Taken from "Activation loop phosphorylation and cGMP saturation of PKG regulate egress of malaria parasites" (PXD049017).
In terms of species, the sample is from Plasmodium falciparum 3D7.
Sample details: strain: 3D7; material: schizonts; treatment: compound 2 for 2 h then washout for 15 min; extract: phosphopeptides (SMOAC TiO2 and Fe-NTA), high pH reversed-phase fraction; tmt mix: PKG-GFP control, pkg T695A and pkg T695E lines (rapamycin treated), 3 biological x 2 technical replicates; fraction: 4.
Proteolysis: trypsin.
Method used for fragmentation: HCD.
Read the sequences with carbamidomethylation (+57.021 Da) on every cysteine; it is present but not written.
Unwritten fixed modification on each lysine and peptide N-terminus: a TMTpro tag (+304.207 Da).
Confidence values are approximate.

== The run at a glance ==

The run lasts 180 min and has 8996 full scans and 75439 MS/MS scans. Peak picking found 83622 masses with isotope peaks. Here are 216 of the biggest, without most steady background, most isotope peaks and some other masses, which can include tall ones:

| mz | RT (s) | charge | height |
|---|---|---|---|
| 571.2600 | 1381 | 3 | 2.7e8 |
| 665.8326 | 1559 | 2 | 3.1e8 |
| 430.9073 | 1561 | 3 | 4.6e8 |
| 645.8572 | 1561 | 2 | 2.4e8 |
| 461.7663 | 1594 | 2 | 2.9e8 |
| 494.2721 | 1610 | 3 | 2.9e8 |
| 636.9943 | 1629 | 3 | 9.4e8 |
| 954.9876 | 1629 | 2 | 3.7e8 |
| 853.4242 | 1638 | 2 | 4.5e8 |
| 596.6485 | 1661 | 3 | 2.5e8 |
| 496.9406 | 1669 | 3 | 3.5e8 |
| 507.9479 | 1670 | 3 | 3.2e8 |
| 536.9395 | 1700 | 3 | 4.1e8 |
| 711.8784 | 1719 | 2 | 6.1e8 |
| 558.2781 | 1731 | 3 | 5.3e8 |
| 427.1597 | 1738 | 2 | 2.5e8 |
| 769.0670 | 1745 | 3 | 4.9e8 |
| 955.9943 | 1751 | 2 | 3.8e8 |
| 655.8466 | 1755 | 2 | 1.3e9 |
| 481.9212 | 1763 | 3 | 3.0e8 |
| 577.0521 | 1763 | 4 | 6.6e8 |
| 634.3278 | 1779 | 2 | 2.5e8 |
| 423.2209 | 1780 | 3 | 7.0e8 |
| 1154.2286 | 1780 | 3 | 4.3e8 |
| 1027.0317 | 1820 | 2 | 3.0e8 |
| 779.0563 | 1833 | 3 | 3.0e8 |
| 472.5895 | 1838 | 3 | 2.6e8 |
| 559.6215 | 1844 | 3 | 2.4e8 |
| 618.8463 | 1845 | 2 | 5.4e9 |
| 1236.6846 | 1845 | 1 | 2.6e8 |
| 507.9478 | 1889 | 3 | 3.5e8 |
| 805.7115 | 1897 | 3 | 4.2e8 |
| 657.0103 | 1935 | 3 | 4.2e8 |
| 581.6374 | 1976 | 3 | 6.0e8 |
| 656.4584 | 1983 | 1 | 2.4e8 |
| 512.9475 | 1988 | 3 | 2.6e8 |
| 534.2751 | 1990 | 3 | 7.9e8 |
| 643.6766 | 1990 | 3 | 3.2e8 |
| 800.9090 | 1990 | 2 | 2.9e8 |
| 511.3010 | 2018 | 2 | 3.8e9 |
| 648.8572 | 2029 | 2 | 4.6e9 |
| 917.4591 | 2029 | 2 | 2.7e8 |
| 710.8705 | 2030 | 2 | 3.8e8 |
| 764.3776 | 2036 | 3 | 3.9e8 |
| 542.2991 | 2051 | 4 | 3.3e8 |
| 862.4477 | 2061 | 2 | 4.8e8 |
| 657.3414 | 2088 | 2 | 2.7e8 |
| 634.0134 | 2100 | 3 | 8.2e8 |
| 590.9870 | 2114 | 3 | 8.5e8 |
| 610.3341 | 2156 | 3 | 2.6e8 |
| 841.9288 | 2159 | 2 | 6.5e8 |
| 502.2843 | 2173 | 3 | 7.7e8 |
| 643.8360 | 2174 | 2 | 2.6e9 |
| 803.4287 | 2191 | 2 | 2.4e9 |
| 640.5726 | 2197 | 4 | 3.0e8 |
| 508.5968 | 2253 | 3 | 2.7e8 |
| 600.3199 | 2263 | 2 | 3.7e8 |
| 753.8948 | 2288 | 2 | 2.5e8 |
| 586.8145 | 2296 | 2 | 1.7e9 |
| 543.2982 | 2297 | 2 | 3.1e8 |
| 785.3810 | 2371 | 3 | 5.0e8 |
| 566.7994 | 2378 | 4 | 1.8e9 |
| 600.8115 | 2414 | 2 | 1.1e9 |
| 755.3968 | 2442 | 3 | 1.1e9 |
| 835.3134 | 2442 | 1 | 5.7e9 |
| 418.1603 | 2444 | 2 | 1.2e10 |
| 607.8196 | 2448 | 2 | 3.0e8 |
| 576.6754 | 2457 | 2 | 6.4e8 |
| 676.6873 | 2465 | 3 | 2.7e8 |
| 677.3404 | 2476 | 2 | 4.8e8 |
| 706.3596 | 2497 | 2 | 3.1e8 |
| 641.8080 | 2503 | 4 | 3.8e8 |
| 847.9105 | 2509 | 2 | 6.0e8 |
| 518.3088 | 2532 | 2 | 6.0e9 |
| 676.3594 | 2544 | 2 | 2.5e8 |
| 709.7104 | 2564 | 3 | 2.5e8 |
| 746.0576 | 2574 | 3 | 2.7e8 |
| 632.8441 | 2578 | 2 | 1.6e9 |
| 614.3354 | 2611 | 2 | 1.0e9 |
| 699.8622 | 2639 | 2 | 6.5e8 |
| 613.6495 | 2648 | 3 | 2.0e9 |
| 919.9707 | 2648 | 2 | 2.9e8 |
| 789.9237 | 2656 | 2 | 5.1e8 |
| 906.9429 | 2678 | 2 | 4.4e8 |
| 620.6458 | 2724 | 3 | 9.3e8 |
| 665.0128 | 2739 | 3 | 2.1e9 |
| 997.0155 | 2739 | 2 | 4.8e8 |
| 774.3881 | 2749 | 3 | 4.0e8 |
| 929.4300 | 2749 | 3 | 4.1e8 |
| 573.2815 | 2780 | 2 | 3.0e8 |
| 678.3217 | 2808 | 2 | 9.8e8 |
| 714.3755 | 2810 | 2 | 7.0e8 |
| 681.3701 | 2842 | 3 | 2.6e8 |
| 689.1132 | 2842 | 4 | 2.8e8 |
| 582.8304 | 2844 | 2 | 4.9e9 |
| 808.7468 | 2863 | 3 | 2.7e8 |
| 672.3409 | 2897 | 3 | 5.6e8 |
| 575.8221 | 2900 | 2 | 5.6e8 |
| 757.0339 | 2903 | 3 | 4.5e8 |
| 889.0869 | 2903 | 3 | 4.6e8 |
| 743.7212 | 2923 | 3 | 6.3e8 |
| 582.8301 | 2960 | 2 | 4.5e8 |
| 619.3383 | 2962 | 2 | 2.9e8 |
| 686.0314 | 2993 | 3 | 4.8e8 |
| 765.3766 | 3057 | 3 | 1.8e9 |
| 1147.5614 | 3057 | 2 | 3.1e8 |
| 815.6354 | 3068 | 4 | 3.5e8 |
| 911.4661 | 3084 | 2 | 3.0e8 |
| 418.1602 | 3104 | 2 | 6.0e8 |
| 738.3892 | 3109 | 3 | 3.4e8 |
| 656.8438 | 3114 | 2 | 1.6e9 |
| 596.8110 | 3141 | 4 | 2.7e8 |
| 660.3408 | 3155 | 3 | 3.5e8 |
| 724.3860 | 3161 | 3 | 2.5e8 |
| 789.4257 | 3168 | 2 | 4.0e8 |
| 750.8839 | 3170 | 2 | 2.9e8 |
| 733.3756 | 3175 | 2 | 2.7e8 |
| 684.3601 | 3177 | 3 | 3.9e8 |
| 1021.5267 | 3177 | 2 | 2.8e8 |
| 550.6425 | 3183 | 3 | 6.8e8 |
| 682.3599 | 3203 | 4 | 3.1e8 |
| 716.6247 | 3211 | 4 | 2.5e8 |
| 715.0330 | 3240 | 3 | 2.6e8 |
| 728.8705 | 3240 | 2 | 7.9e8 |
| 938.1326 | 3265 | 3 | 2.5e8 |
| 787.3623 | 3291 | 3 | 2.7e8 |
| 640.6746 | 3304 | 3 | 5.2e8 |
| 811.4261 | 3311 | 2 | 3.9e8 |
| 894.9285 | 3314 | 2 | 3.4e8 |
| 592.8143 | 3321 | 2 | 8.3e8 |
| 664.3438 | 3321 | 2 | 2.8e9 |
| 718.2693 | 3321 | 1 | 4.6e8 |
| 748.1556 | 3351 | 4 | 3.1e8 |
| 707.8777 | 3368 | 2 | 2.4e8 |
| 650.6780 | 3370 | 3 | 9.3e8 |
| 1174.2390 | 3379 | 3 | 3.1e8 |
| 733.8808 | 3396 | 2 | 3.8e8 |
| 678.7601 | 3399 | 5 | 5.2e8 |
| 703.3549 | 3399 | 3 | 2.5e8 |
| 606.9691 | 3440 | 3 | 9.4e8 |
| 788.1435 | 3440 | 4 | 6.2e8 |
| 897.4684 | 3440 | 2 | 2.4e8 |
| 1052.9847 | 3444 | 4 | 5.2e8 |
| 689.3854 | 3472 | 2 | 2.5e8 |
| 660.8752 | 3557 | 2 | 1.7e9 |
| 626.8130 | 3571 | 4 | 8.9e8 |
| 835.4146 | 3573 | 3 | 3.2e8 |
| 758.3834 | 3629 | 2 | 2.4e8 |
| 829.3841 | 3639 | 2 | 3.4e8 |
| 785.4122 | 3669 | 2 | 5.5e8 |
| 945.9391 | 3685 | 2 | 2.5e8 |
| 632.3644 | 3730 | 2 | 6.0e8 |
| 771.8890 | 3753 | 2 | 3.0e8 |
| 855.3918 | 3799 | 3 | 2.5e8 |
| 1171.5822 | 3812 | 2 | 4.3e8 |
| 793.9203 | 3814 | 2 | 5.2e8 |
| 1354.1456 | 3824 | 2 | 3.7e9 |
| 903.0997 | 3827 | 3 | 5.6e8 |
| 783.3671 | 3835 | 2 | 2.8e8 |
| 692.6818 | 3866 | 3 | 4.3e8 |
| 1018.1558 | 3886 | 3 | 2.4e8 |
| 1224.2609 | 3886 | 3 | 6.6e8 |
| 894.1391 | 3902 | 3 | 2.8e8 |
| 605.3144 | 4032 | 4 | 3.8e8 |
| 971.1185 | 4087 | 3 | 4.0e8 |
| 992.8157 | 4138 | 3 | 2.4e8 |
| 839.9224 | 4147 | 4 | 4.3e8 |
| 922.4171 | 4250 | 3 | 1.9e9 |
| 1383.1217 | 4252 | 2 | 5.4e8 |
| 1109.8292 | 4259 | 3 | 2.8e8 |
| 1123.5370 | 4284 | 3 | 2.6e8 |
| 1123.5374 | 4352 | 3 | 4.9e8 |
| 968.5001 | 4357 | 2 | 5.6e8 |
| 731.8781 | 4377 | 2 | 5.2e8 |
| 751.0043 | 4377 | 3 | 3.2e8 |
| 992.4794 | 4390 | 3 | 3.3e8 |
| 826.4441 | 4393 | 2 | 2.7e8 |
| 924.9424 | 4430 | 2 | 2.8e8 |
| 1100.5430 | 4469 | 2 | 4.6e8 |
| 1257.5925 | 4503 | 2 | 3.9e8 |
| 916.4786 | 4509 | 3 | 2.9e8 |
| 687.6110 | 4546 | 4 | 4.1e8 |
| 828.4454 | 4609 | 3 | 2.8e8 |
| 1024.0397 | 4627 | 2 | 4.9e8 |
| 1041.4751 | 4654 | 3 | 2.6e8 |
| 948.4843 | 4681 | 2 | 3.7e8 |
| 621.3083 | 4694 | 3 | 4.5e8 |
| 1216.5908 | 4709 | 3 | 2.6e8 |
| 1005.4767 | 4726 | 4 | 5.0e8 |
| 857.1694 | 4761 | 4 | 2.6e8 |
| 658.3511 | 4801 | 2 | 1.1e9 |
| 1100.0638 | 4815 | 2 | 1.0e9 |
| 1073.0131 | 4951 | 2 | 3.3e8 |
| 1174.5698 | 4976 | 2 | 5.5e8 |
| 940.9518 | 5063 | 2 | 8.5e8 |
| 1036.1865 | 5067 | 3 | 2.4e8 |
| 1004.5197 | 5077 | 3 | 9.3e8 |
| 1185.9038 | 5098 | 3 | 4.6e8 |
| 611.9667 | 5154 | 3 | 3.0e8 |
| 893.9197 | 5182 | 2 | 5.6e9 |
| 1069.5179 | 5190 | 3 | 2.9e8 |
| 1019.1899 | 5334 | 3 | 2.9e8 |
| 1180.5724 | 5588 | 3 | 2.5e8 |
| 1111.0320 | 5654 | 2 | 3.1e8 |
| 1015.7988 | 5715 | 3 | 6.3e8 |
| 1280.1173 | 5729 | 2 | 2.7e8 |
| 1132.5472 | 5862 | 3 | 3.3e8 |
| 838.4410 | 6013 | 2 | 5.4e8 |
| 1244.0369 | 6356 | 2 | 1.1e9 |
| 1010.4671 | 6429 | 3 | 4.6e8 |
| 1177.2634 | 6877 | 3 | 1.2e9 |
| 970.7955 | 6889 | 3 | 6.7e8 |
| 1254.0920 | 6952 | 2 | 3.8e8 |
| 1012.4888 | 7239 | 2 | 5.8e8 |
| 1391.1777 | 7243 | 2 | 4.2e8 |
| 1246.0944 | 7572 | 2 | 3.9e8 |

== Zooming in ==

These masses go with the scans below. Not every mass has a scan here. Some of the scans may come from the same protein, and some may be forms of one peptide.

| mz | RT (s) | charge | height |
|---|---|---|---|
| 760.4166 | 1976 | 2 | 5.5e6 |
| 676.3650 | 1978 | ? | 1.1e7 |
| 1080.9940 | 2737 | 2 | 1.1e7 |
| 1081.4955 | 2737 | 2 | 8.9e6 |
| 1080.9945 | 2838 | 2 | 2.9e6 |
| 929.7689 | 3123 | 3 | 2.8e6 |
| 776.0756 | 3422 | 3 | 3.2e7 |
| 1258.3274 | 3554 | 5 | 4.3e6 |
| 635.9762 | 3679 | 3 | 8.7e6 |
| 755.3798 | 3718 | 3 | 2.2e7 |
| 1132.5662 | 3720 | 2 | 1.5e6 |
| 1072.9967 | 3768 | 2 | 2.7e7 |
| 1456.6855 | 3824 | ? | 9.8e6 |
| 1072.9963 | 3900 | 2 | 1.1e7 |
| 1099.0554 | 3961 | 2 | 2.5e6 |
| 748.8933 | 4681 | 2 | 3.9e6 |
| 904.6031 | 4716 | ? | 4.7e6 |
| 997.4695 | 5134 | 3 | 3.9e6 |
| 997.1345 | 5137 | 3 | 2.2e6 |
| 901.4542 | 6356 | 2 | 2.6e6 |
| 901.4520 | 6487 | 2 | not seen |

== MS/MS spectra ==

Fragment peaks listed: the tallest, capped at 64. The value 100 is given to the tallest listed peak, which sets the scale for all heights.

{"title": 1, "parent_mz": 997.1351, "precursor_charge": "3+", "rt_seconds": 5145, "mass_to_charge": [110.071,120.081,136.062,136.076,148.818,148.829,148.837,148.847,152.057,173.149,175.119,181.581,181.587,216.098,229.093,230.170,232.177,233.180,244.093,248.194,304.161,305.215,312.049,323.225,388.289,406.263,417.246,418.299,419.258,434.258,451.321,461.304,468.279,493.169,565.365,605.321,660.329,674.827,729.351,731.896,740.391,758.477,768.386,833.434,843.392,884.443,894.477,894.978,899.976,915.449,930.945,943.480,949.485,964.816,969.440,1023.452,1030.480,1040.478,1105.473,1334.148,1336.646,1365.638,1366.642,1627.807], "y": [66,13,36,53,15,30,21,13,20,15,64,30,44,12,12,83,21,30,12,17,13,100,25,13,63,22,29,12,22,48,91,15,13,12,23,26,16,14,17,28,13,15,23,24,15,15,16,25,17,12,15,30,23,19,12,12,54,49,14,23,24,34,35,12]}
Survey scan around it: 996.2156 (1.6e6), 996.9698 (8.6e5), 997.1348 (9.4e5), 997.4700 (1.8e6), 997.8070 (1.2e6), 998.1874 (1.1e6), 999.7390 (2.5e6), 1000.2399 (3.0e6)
Call: EGNYFDKPLDNM(+15.99)NS(+79.97)NELER
Match probability: 99%
From: Uncharacterized protein (PF3D7_0924400, Q8I2R3)
Annotated peaks:
175.119: y1 +R
304.161: y2 +E
417.246: y3 +L
660.329: y5 +NE
434.258: b1 +E
605.321: b3 +GN
768.386: b4 +Y
915.449: b5 +F
1030.480: b6 +D
731.896: b7 2+ +K
894.477: b10 2+ +PLD
729.351: y6-H3PO4
843.392: y7-H3PO4
406.263: a1
740.391: a4
758.477: internal-DKPL
120.081: immonium F
136.076: immonium Y
305.215: tag ion
894.978: b10 2+ iso1

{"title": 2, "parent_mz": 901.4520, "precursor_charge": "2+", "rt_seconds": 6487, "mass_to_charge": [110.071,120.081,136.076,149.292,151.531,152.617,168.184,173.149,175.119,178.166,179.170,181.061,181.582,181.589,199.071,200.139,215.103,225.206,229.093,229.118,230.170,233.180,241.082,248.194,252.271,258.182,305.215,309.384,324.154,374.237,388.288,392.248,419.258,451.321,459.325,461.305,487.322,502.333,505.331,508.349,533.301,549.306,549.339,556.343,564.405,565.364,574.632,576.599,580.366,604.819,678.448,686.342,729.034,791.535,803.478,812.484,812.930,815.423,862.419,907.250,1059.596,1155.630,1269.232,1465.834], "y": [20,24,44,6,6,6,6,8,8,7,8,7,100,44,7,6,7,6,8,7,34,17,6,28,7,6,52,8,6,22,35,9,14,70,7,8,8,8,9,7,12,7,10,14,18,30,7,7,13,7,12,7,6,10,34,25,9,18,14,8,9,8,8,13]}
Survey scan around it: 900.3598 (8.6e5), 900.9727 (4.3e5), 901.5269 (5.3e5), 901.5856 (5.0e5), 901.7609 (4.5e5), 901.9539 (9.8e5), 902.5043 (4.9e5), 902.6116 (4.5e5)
Call: SIS(+79.97)S(+79.97)GDLLNK
Match probability: 85%
From: Uncharacterized protein (PF3D7_0924400, Q8I2R3)
Annotated peaks:
451.321: y1 +K
565.364: y2 +N
678.448: y3 +L
791.535: y4 +L
392.248: b1 +S
505.331: b2 +I
487.322: b2-H2O
305.215: tag ion

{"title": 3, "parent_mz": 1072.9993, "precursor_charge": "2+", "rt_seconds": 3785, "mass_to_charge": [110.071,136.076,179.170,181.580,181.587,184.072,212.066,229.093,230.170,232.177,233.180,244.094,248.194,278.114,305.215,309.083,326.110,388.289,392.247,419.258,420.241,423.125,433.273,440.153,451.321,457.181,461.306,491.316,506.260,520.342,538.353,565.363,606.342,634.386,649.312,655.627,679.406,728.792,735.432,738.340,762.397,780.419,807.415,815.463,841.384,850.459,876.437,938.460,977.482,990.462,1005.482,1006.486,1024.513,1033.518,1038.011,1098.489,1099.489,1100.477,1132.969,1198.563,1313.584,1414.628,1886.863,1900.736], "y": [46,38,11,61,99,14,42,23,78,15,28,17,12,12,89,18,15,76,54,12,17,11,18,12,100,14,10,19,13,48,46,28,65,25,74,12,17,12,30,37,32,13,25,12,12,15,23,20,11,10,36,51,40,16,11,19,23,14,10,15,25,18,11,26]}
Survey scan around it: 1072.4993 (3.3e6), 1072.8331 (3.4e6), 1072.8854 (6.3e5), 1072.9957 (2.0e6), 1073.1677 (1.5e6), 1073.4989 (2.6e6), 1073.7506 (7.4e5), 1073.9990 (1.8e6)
Call: SVDSNMCVDTNS(+79.97)K
Match probability: 70%
Other contenders: SVDSNMCVDT(+79.97)NSK (30%)
The doubt is over which residue is modified.
From: Uncharacterized protein (PF3D7_0924400, Q8I2R3)
Annotated peaks (first sequence):
451.321: y1 +K
392.247: b1 +S
491.316: b2 +V
606.342: b3 +D
807.415: b5 +SN
938.460: b6 +M
1098.489: b7 +C
520.342: y2-H3PO4
634.386: y3-H3PO4
735.432: y4-H3PO4
850.459: y5-H3PO4
305.215: tag ion
1099.489: b7 iso1

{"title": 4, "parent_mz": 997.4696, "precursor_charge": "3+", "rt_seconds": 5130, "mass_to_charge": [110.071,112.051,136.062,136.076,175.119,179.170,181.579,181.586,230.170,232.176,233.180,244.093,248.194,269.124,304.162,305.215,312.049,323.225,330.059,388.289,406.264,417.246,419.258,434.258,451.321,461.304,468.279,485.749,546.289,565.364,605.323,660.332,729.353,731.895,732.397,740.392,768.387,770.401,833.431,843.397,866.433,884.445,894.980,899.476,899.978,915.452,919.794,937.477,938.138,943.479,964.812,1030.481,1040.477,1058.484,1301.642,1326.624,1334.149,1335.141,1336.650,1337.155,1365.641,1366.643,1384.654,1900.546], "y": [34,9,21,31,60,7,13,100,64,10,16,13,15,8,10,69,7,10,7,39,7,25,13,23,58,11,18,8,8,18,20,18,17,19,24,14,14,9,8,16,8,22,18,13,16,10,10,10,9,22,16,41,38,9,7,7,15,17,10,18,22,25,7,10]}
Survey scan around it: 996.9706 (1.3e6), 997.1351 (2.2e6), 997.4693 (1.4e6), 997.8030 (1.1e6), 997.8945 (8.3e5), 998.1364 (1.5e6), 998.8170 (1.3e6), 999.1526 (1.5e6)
Call: EGNYFDKPLDNM(+15.99)NS(+79.97)NELER with an M+1 precursor
Match probability: 98%
From: Uncharacterized protein (PF3D7_0924400, Q8I2R3)
Annotated peaks:
175.119: y1 +R
304.162: y2 +E
417.246: y3 +L
546.289: y4 +E
660.332: y5 +N
434.258: b1 +E
605.323: b3 +GN
768.387: b4 +Y
915.452: b5 +F
1030.481: b6 +D
731.895: b7 2+ +K
729.353: y6-H3PO4
843.397: y7-H3PO4
406.264: a1
740.392: a4
136.076: immonium Y
305.215: tag ion
732.397: b7 2+ iso1

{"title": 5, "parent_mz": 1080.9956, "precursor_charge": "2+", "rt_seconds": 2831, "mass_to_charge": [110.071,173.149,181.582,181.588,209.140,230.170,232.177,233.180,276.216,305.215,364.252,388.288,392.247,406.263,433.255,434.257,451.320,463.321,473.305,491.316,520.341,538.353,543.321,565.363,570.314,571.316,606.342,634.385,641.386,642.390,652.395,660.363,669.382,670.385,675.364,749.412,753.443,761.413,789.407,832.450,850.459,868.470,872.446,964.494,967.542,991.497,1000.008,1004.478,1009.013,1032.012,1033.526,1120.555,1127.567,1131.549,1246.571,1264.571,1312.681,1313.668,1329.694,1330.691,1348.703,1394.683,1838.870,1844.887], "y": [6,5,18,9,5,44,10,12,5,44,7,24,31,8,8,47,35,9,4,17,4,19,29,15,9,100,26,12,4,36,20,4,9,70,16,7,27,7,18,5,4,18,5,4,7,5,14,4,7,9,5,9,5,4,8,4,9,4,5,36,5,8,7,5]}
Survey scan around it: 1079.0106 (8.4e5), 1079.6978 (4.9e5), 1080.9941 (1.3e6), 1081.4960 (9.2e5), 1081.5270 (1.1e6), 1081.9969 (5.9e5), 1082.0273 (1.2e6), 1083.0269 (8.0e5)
Call: SVDS(+79.97)NM(+15.99)CVDTNSK
Match probability: 99%
From: Uncharacterized protein (PF3D7_0924400, Q8I2R3)
Annotated peaks:
451.320: y1 +K
538.353: y2 +S
652.395: y3 +N
753.443: y4 +T
868.470: y5 +D
967.542: y6 +V
1127.567: y7 +C
392.247: b1 +S
491.316: b2 +V
606.342: b3 +D
520.341: y2-H2O
634.385: y3-H2O
850.459: y5-H2O
473.305: b2-H2O
675.364: b4-H3PO4
789.407: b5-H3PO4
364.252: a1
463.321: a2
1032.012: precursor-H3PO4 2+
305.215: tag ion

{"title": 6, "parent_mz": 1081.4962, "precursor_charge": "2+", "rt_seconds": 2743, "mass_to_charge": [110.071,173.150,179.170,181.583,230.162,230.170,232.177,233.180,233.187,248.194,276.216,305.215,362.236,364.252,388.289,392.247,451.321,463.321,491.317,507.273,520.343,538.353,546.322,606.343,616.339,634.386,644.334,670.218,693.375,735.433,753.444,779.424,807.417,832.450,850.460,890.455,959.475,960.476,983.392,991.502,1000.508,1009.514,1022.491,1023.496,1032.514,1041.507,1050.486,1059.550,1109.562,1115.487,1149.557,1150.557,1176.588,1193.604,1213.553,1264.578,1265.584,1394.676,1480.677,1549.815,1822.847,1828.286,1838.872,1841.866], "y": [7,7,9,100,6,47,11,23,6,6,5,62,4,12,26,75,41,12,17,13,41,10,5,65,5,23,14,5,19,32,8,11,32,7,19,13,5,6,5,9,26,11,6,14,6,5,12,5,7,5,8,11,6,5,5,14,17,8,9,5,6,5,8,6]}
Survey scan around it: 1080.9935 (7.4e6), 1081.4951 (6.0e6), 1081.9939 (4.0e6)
Call: SVDSNM(+15.99)CVDTNS(+79.97)K with an M+1 precursor
Match probability: 90%
Other contenders: SVDSNM(+15.99)CVDT(+79.97)NSK with an M+1 precursor (5%)
The doubt is over which residue is modified.
From: Uncharacterized protein (PF3D7_0924400, Q8I2R3)
Annotated peaks (first sequence):
451.321: y1 +K
392.247: b1 +S
491.317: b2 +V
606.343: b3 +D
693.375: b4 +S
807.417: b5 +N
1213.553: b8 +M(+15.99)CV
520.343: y2-H3PO4
634.386: y3-H3PO4
735.433: y4-H3PO4
850.460: y5-H3PO4
1109.562: y7-H3PO4
890.455: b6-CH4SO
1050.486: b7-CH4SO
1149.557: b8-CH4SO
1264.578: b9-CH4SO
364.252: a1
463.321: a2
779.424: a5
305.215: tag ion
1150.557: b8-CH4SO iso1
1265.584: b9-CH4SO iso1

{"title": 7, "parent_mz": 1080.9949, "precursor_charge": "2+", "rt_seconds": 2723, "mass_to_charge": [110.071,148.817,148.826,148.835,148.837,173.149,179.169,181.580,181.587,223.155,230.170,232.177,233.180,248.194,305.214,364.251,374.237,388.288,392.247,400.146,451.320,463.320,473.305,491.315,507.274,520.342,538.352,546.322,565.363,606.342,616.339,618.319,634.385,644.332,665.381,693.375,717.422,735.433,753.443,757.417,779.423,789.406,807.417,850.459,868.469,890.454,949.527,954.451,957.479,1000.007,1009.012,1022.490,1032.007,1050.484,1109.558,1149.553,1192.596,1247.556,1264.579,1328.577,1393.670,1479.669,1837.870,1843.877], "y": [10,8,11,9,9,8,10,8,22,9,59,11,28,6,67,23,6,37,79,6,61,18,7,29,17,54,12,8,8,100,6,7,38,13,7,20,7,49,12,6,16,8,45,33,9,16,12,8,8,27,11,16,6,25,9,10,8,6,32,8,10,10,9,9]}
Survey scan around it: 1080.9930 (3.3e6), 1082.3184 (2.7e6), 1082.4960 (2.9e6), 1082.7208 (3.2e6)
Same precursor as scan 5, but 2 min earlier. A modification may sit on another residue here, which would move the fragments between the two sites. The peaks in common include scan 5's b1, b2, b3 and y1.
Call: SVDSNM(+15.99)CVDTNS(+79.97)K
Match probability: 99%
From: Uncharacterized protein (PF3D7_0924400, Q8I2R3)
Annotated peaks:
451.320: y1 +K
618.319: y2 +S(+79.97)
392.247: b1 +S
491.315: b2 +V
606.342: b3 +D
693.375: b4 +S
807.417: b5 +N
954.451: b6 +M(+15.99)
1328.577: b9 +CVD
520.342: y2-H3PO4
634.385: y3-H3PO4
735.433: y4-H3PO4
850.459: y5-H3PO4
949.527: y6-H3PO4
1109.558: y7-H3PO4
473.305: b2-H2O
789.406: b5-H2O
890.454: b6-CH4SO
1050.484: b7-CH4SO
1149.553: b8-CH4SO
1264.579: b9-CH4SO
1479.669: b11-CH4SO
364.251: a1
463.320: a2
665.381: a4
779.423: a5
1032.007: precursor-H3PO4 2+
305.214: tag ion

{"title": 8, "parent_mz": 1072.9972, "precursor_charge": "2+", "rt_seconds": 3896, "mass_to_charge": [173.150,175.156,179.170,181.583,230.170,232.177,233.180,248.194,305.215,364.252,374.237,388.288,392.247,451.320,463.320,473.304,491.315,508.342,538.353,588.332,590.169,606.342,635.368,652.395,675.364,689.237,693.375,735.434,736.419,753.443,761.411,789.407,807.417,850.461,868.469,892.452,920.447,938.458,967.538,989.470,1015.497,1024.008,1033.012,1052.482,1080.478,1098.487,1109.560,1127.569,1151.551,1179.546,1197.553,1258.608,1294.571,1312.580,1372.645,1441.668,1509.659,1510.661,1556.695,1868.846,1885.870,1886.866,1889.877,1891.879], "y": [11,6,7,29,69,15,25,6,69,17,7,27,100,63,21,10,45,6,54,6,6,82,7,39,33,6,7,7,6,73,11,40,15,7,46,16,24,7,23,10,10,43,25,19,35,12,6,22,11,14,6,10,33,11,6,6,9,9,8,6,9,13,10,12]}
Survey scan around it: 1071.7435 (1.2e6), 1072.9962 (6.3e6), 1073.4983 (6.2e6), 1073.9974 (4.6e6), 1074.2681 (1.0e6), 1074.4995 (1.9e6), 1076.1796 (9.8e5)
Compared with scan 7, this peptide measures about 16.00 Da lighter. Recurring here: scan 7's b1, b2, b3 and y1.
Call: SVDS(+79.97)NMCVDTNSK
Match probability: 99%
From: Uncharacterized protein (PF3D7_0924400, Q8I2R3)
Annotated peaks:
451.320: y1 +K
538.353: y2 +S
652.395: y3 +N
753.443: y4 +T
868.469: y5 +D
967.538: y6 +V
1127.569: y7 +C
1258.608: y8 +M
1372.645: y9 +N
392.247: b1 +S
491.315: b2 +V
606.342: b3 +D
635.368: y3-NH3
735.434: y4-H2O
736.419: y4-NH3
850.461: y5-H2O
1109.560: y7-H2O
1441.668: y10-H3PO4
1556.695: y11-H3PO4
473.304: b2-H2O
588.332: b3-H2O
675.364: b4-H3PO4
789.407: b5-H3PO4
920.447: b6-H3PO4
1080.478: b7-H3PO4
1179.546: b8-H3PO4
1294.571: b9-H3PO4
1509.659: b11-H3PO4
364.252: a1
463.320: a2
1024.008: precursor-H3PO4 2+
305.215: tag ion
1510.661: b11-H3PO4 iso1

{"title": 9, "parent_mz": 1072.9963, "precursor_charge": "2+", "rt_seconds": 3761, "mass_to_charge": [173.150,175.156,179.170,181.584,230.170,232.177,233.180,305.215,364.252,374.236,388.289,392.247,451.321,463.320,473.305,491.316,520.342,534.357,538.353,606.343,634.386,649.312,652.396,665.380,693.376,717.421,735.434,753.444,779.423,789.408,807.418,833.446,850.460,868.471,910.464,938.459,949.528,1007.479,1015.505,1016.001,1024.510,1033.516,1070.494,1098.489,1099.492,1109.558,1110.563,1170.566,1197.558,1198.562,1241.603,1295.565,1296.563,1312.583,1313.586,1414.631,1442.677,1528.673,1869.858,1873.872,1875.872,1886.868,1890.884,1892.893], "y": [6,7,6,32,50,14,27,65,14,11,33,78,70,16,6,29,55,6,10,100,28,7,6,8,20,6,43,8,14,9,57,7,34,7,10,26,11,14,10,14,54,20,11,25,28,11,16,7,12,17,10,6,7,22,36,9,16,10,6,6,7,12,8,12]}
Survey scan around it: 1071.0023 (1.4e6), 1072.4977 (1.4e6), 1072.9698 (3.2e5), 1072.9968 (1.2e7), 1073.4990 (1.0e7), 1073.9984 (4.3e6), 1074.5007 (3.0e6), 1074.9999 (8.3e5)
Same precursor as scan 8, but 2 min earlier. A modification may sit on another residue here, which would move the fragments between the two sites. Shared peaks include scan 8's b1, b2, b3, y1, y2 and y3.
Call: SVDSNMCVDT(+79.97)NSK
Match probability: 55%
Other contenders: SVDSNMCVDTNS(+79.97)K (40%)
The doubt is over which residue is modified.
From: Uncharacterized protein (PF3D7_0924400, Q8I2R3)
Annotated peaks (first sequence):
451.321: y1 +K
538.353: y2 +S
652.396: y3 +N
392.247: b1 +S
491.316: b2 +V
606.343: b3 +D
693.376: b4 +S
807.418: b5 +N
938.459: b6 +M
1098.489: b7 +C
1197.558: b8 +V
1312.583: b9 +D
520.342: y2-H2O
634.386: y3-H2O
735.434: y4-H3PO4
850.460: y5-H3PO4
949.528: y6-H3PO4
1109.558: y7-H3PO4
473.305: b2-H2O
789.408: b5-H2O
1295.565: b9-NH3
364.252: a1
463.320: a2
665.380: a4
779.423: a5
910.464: a6
1070.494: a7
305.215: tag ion
1099.492: b7 iso1
1198.562: b8 iso1
1296.563: b9-NH3 iso1

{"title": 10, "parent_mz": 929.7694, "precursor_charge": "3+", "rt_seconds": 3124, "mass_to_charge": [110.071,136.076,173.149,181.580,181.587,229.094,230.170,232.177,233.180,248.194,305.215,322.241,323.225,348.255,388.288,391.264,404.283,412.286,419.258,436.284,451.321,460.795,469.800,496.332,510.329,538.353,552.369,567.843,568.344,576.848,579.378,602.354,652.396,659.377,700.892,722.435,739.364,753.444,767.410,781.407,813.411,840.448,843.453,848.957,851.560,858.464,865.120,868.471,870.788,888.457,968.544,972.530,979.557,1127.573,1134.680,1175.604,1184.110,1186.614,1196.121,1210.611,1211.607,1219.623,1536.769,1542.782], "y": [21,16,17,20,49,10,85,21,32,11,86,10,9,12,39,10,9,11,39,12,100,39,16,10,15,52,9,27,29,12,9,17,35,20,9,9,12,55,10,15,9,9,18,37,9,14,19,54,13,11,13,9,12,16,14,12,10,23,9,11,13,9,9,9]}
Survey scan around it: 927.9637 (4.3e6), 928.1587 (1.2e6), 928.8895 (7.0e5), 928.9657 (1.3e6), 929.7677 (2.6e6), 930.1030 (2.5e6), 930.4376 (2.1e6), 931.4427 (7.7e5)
Relative to scan 5, the neutral mass is about 626.31 Da heavier. Shared peaks include scan 5's y1, y2, y3, y4, y5 and y7.
Call: NKS(+79.97)VDS(+79.97)NM(+15.99)CVDTNSK
Match probability: 99%
From: Uncharacterized protein (PF3D7_0924400, Q8I2R3)
Annotated peaks:
451.321: y1 +K
538.353: y2 +S
652.396: y3 +N
753.444: y4 +T
868.471: y5 +D
1127.573: y7 +CV
419.258: b1 +N
851.560: b2 +K
1210.611: y8-CH4SO
460.795: b3-H3PO4 2+
510.329: b4-H3PO4 2+
1134.680: b5-H3PO4
567.843: b5-H3PO4 2+
391.264: a1
305.215: tag ion
568.344: b5-H3PO4 2+ iso1
1211.607: y8-CH4SO iso1

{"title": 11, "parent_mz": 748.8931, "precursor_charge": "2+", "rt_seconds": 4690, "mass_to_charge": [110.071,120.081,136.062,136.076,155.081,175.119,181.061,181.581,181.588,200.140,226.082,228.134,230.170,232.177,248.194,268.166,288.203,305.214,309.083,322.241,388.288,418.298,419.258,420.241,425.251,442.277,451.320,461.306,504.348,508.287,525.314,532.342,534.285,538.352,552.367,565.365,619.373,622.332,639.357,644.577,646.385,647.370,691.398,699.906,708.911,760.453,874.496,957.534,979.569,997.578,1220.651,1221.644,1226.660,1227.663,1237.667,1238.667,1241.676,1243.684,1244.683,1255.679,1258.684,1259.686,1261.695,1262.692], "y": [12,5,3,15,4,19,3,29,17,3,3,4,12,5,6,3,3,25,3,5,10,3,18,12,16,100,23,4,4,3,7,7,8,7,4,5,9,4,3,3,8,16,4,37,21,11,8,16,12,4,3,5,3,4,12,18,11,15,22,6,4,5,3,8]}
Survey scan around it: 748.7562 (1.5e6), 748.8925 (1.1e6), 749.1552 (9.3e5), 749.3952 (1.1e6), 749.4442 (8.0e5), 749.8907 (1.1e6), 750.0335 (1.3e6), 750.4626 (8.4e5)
Call: DNLLNT(+79.97)PGIR
Match probability: 99%
From: Uncharacterized protein (PF3D7_0924400, Q8I2R3)
Annotated peaks:
175.119: y1 +R
288.203: y2 +I
442.277: y4 +PG
420.241: b1 +D
534.285: b2 +N
647.370: b3 +L
760.453: b4 +L
874.496: b5 +N
425.251: y4-NH3
525.314: y5-H3PO4
639.357: y6-H3PO4
979.569: y9-H3PO4
957.534: b6-H3PO4
619.373: a3
699.906: precursor-H3PO4 2+
155.081: internal-PG
200.140: internal-NL-CO
228.134: internal-NL
268.166: internal-PGI
305.214: tag ion

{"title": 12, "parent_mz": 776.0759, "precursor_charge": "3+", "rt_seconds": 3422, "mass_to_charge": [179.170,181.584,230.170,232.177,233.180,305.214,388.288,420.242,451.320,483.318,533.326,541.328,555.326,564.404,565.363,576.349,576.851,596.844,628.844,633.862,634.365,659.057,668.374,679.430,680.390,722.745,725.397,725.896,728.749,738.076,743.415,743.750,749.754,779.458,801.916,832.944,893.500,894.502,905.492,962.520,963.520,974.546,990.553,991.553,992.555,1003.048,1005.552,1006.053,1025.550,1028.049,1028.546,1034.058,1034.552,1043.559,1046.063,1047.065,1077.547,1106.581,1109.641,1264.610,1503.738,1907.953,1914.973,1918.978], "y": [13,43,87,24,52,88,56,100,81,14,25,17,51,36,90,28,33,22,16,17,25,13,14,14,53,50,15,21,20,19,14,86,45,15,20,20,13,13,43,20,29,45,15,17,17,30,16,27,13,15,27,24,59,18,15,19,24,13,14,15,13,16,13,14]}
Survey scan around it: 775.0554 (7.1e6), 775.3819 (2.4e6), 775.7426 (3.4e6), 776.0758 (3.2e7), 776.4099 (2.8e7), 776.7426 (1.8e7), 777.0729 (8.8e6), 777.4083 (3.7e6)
Call: DIKADDS(+79.97)NVDNK
Match probability: 99%
From: RNA-binding protein, putative (PF3D7_1330800, Q8IE18)
Annotated peaks:
451.320: y1 +K
565.363: y2 +N
680.390: y3 +D
779.458: y4 +V
893.500: y5 +N
420.242: b1 +D
533.326: b2 +I
483.318: b3 2+ +K
576.349: b5 2+ +AD
633.862: b6 2+ +D
962.520: y6-H3PO4
1077.547: y7-H3PO4
668.374: b7-H3PO4 2+
725.397: b8-H3PO4 2+
743.415: precursor-H3PO4 3+
305.214: tag ion
576.851: b5 2+ iso1
634.365: b6 2+ iso1
725.896: b8-H3PO4 2+ iso1
894.502: y5 iso1

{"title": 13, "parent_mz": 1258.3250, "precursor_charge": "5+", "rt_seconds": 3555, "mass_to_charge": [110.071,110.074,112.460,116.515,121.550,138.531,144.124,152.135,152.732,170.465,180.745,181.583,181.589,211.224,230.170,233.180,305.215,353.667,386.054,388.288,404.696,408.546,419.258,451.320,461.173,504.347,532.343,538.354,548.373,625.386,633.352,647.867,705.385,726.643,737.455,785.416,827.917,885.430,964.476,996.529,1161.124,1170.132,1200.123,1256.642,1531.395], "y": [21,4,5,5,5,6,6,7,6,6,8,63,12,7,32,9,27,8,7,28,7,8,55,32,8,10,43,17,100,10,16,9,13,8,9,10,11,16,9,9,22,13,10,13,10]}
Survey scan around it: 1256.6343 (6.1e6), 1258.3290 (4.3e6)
Call: no confident match

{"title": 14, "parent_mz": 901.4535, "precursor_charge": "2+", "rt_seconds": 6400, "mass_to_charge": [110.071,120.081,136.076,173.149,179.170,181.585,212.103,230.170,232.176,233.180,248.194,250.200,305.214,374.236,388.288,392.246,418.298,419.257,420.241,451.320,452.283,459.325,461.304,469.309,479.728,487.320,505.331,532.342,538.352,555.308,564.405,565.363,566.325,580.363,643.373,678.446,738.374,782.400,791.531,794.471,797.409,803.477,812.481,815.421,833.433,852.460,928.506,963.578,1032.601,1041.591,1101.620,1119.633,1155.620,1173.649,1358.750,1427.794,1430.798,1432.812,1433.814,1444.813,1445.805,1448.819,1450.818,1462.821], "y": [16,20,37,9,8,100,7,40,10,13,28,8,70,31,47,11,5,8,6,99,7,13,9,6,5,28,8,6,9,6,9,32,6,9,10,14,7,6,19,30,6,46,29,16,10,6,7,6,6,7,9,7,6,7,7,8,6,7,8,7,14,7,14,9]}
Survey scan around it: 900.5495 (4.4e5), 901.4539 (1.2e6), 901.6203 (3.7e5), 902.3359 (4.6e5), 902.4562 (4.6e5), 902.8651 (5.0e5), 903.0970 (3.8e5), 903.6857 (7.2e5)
Same precursor as scan 2. The peaks in common include that scan's b1, b2, y1, y2, y3 and y4.
Call: SIS(+79.97)S(+79.97)GDLLNK
Match probability: 65%
Other contenders: S(+79.97)ISS(+79.97)GDLLNK (25%); S(+79.97)IS(+79.97)SGDLLNK (5%)
The doubt is over which residue is modified.
From: Uncharacterized protein (PF3D7_0924400, Q8I2R3)
Annotated peaks (first sequence):
451.320: y1 +K
565.363: y2 +N
678.446: y3 +L
791.531: y4 +L
963.578: y6 +GD
392.246: b1 +S
505.331: b2 +I
1032.601: y7-H3PO4
487.320: b2-H2O
852.460: precursor-H3PO4 2+
305.214: tag ion

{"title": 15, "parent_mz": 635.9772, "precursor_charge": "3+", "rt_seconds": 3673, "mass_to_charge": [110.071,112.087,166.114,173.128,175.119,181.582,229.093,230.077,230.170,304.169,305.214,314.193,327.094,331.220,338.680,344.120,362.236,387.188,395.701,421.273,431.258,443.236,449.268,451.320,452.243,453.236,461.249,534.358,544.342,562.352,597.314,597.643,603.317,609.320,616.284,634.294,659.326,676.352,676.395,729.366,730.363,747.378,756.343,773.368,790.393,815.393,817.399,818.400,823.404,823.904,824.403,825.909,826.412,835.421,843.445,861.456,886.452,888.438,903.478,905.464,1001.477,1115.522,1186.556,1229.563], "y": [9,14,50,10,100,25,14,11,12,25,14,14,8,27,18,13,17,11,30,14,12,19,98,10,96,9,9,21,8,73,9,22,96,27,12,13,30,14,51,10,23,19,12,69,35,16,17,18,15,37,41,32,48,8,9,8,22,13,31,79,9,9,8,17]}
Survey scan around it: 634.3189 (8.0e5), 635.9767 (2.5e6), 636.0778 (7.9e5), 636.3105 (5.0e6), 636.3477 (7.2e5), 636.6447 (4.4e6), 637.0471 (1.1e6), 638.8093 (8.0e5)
Call: GSINNDINS(+79.97)FERR
Match probability: 99%
From: Uncharacterized protein (PF3D7_0924400, Q8I2R3)
Annotated peaks:
175.119: y1 +R
331.220: y2 +R
166.114: y2 2+
304.169: y4 2+ +FE
362.236: b1 +G
449.268: b2 +S
562.352: b3 +I
676.395: b4 +N
905.464: b6 +ND
314.193: y2-NH3
443.236: y3-NH3
676.352: y5-H3PO4
338.680: y5-H3PO4 2+
790.393: y6-H3PO4
395.701: y6-H3PO4 2+
903.478: y7-H3PO4
452.243: y7-H3PO4 2+
431.258: b2-H2O
544.342: b3-H2O
888.438: b6-NH3
421.273: a2
534.358: a3
603.317: precursor-H3PO4 3+
229.093: internal-NN
230.077: internal-ND
344.120: internal-NND
112.087: immonium R-NH3
305.214: tag ion

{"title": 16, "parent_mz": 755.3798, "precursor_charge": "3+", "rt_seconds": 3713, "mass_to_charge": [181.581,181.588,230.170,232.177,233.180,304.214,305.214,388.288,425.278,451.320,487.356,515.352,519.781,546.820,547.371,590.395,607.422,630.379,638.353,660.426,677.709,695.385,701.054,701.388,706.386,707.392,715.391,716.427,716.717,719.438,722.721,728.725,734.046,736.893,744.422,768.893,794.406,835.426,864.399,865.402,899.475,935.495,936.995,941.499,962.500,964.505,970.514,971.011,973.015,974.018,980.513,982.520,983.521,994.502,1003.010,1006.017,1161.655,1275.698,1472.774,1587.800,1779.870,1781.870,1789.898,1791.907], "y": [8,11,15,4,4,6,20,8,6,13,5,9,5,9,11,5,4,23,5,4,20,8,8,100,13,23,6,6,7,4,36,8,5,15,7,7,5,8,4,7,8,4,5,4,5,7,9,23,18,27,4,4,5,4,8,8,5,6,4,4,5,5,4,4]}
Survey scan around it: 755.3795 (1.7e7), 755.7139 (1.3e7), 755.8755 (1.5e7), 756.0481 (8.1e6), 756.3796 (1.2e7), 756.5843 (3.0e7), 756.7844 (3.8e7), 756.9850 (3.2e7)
Call: PLDNM(+15.99)NS(+79.97)NELERK
Match probability: 99%
From: Uncharacterized protein (PF3D7_0924400, Q8I2R3)
Annotated peaks:
451.320: y1 +K
607.422: y2 +R
304.214: y2 2+
425.278: y4 2+ +LE
546.820: y6 2+ +NE
515.352: b2 +PL
630.379: b3 +D
744.422: b4 +N
590.395: y2-NH3
719.438: y3-NH3
1161.655: y7-H3PO4
1275.698: y8-H3PO4
638.353: y8-H3PO4 2+
768.893: y10-H3PO4 2+
941.499: b6-CH4SO
487.356: a2
716.427: a4
722.721: precursor-H3PO4 3+
734.046: precursor-CH4SO 3+
305.214: tag ion

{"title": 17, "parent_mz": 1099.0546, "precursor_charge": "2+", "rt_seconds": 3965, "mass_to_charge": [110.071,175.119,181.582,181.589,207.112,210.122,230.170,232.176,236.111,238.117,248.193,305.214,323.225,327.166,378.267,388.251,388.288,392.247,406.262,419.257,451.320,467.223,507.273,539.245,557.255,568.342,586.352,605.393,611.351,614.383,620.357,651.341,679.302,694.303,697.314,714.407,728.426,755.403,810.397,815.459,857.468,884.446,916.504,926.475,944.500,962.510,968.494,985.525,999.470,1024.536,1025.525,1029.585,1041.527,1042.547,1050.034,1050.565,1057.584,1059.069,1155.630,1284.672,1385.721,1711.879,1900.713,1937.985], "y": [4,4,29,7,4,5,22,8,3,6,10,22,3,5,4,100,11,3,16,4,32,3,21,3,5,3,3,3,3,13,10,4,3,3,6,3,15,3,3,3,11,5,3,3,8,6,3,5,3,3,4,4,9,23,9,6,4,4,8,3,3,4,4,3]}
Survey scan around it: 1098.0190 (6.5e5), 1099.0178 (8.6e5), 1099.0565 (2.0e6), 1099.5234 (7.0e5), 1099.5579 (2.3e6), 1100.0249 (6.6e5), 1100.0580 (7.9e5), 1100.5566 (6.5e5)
Call: T(+79.97)PTQTEIGQENYK
Match probability: 85%
Other contenders: TPT(+79.97)QTEIGQENYK (10%)
The doubt is over which residue is modified.
From: Uncharacterized protein (PF3D7_0924400, Q8I2R3)
Annotated peaks (first sequence):
451.320: y1 +K
614.383: y2 +Y
728.426: y3 +N
857.468: y4 +E
985.525: y5 +Q
1042.547: y6 +G
1155.630: y7 +I
1284.672: y8 +E
1385.721: y9 +T
1711.879: y12 +PTQ
968.494: y5-NH3
1024.536: y6-H2O
1025.525: y6-NH3
586.352: b3-H3PO4
714.407: b4-H3PO4
815.459: b5-H3PO4
944.500: b6-H3PO4
1057.584: b7-H3PO4
327.166: internal-PTQ
557.255: internal-PTQTE
305.214: tag ion

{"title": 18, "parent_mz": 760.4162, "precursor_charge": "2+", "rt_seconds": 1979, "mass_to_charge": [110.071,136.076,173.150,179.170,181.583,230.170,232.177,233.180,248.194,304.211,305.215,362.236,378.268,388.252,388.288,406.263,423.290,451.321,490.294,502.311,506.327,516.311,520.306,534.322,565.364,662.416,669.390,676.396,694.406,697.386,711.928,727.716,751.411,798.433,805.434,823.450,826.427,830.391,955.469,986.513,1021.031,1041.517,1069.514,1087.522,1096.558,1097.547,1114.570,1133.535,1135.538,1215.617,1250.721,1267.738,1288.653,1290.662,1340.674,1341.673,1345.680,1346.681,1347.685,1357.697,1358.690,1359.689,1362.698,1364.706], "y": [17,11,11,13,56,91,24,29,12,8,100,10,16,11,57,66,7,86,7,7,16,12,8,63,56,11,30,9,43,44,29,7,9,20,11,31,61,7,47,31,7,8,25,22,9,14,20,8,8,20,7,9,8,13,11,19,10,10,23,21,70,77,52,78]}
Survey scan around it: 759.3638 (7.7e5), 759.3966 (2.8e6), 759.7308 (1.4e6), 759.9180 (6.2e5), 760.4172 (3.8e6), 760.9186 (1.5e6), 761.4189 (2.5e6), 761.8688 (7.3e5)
Call: TQYEENK
Match probability: 99%
From: High molecular weight rhoptry protein 2 (RhopH2, C0H571)
Annotated peaks:
451.321: y1 +K
565.364: y2 +N
694.406: y3 +E
823.450: y4 +E
986.513: y5 +Y
1114.570: y6 +Q
406.263: b1 +T
534.322: b2 +Q
697.386: b3 +Y
826.427: b4 +E
955.469: b5 +E
1069.514: b6 +N
676.396: y3-H2O
805.434: y4-H2O
1096.558: y6-H2O
1097.547: y6-NH3
516.311: b2-H2O
378.268: a1
506.327: a2
669.390: a3
798.433: a4
1041.517: a6
751.411: precursor-H2O 2+
136.076: immonium Y
305.215: tag ion

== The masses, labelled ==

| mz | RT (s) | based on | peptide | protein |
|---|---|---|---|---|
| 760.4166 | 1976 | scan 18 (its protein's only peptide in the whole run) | TQYEENK | RhopH2 (rests on one peptide) |
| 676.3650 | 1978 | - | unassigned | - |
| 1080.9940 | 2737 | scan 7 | SVDSNM(+15.99)CVDTNS(+79.97)K | Uncharacterized protein (Q8I2R3) |
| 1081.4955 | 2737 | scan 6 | SVDSNM(+15.99)CVDTNS(+79.97)K with an M+1 precursor (site uncertain) | Uncharacterized protein (Q8I2R3) |
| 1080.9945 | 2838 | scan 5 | SVDS(+79.97)NM(+15.99)CVDTNSK | Uncharacterized protein (Q8I2R3) |
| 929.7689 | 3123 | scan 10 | NKS(+79.97)VDS(+79.97)NM(+15.99)CVDTNSK | Uncharacterized protein (Q8I2R3) |
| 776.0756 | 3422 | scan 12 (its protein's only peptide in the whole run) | DIKADDS(+79.97)NVDNK | RNA-binding protein, putative (Q8IE18) (rests on one peptide) |
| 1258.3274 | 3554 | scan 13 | unassigned | - |
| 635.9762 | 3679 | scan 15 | GSINNDINS(+79.97)FERR | Uncharacterized protein (Q8I2R3) |
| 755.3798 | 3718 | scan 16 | PLDNM(+15.99)NS(+79.97)NELERK | Uncharacterized protein (Q8I2R3) |
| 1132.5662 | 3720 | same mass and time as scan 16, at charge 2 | PLDNM(+15.99)NS(+79.97)NELERK | Uncharacterized protein (Q8I2R3) |
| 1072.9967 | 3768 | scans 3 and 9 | SVDSNMCVDTNS(+79.97)K (site uncertain) | Uncharacterized protein (Q8I2R3) |
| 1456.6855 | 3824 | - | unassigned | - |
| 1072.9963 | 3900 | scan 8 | SVDS(+79.97)NMCVDTNSK | Uncharacterized protein (Q8I2R3) |
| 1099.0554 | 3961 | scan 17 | T(+79.97)PTQTEIGQENYK (site uncertain) | Uncharacterized protein (Q8I2R3) |
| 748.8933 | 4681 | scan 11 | DNLLNT(+79.97)PGIR | Uncharacterized protein (Q8I2R3) |
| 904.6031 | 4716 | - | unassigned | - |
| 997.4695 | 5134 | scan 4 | EGNYFDKPLDNM(+15.99)NS(+79.97)NELER with an M+1 precursor | Uncharacterized protein (Q8I2R3) |
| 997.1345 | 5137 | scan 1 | EGNYFDKPLDNM(+15.99)NS(+79.97)NELER | Uncharacterized protein (Q8I2R3) |
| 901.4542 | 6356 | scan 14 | SIS(+79.97)S(+79.97)GDLLNK (site uncertain) | Uncharacterized protein (Q8I2R3) |
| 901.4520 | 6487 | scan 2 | SIS(+79.97)S(+79.97)GDLLNK | Uncharacterized protein (Q8I2R3) |

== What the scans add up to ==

- Scans 1, 2, 3, 4, 5, 6, 7, 8, 9, 10, 11, 14, 15, 16 and 17: 8 peptides of Uncharacterized protein (PF3D7_0924400, Q8I2R3). These scans cover residues 629-653, 888-900, 1154-1176 and 1178-1197 of its 1245 residues.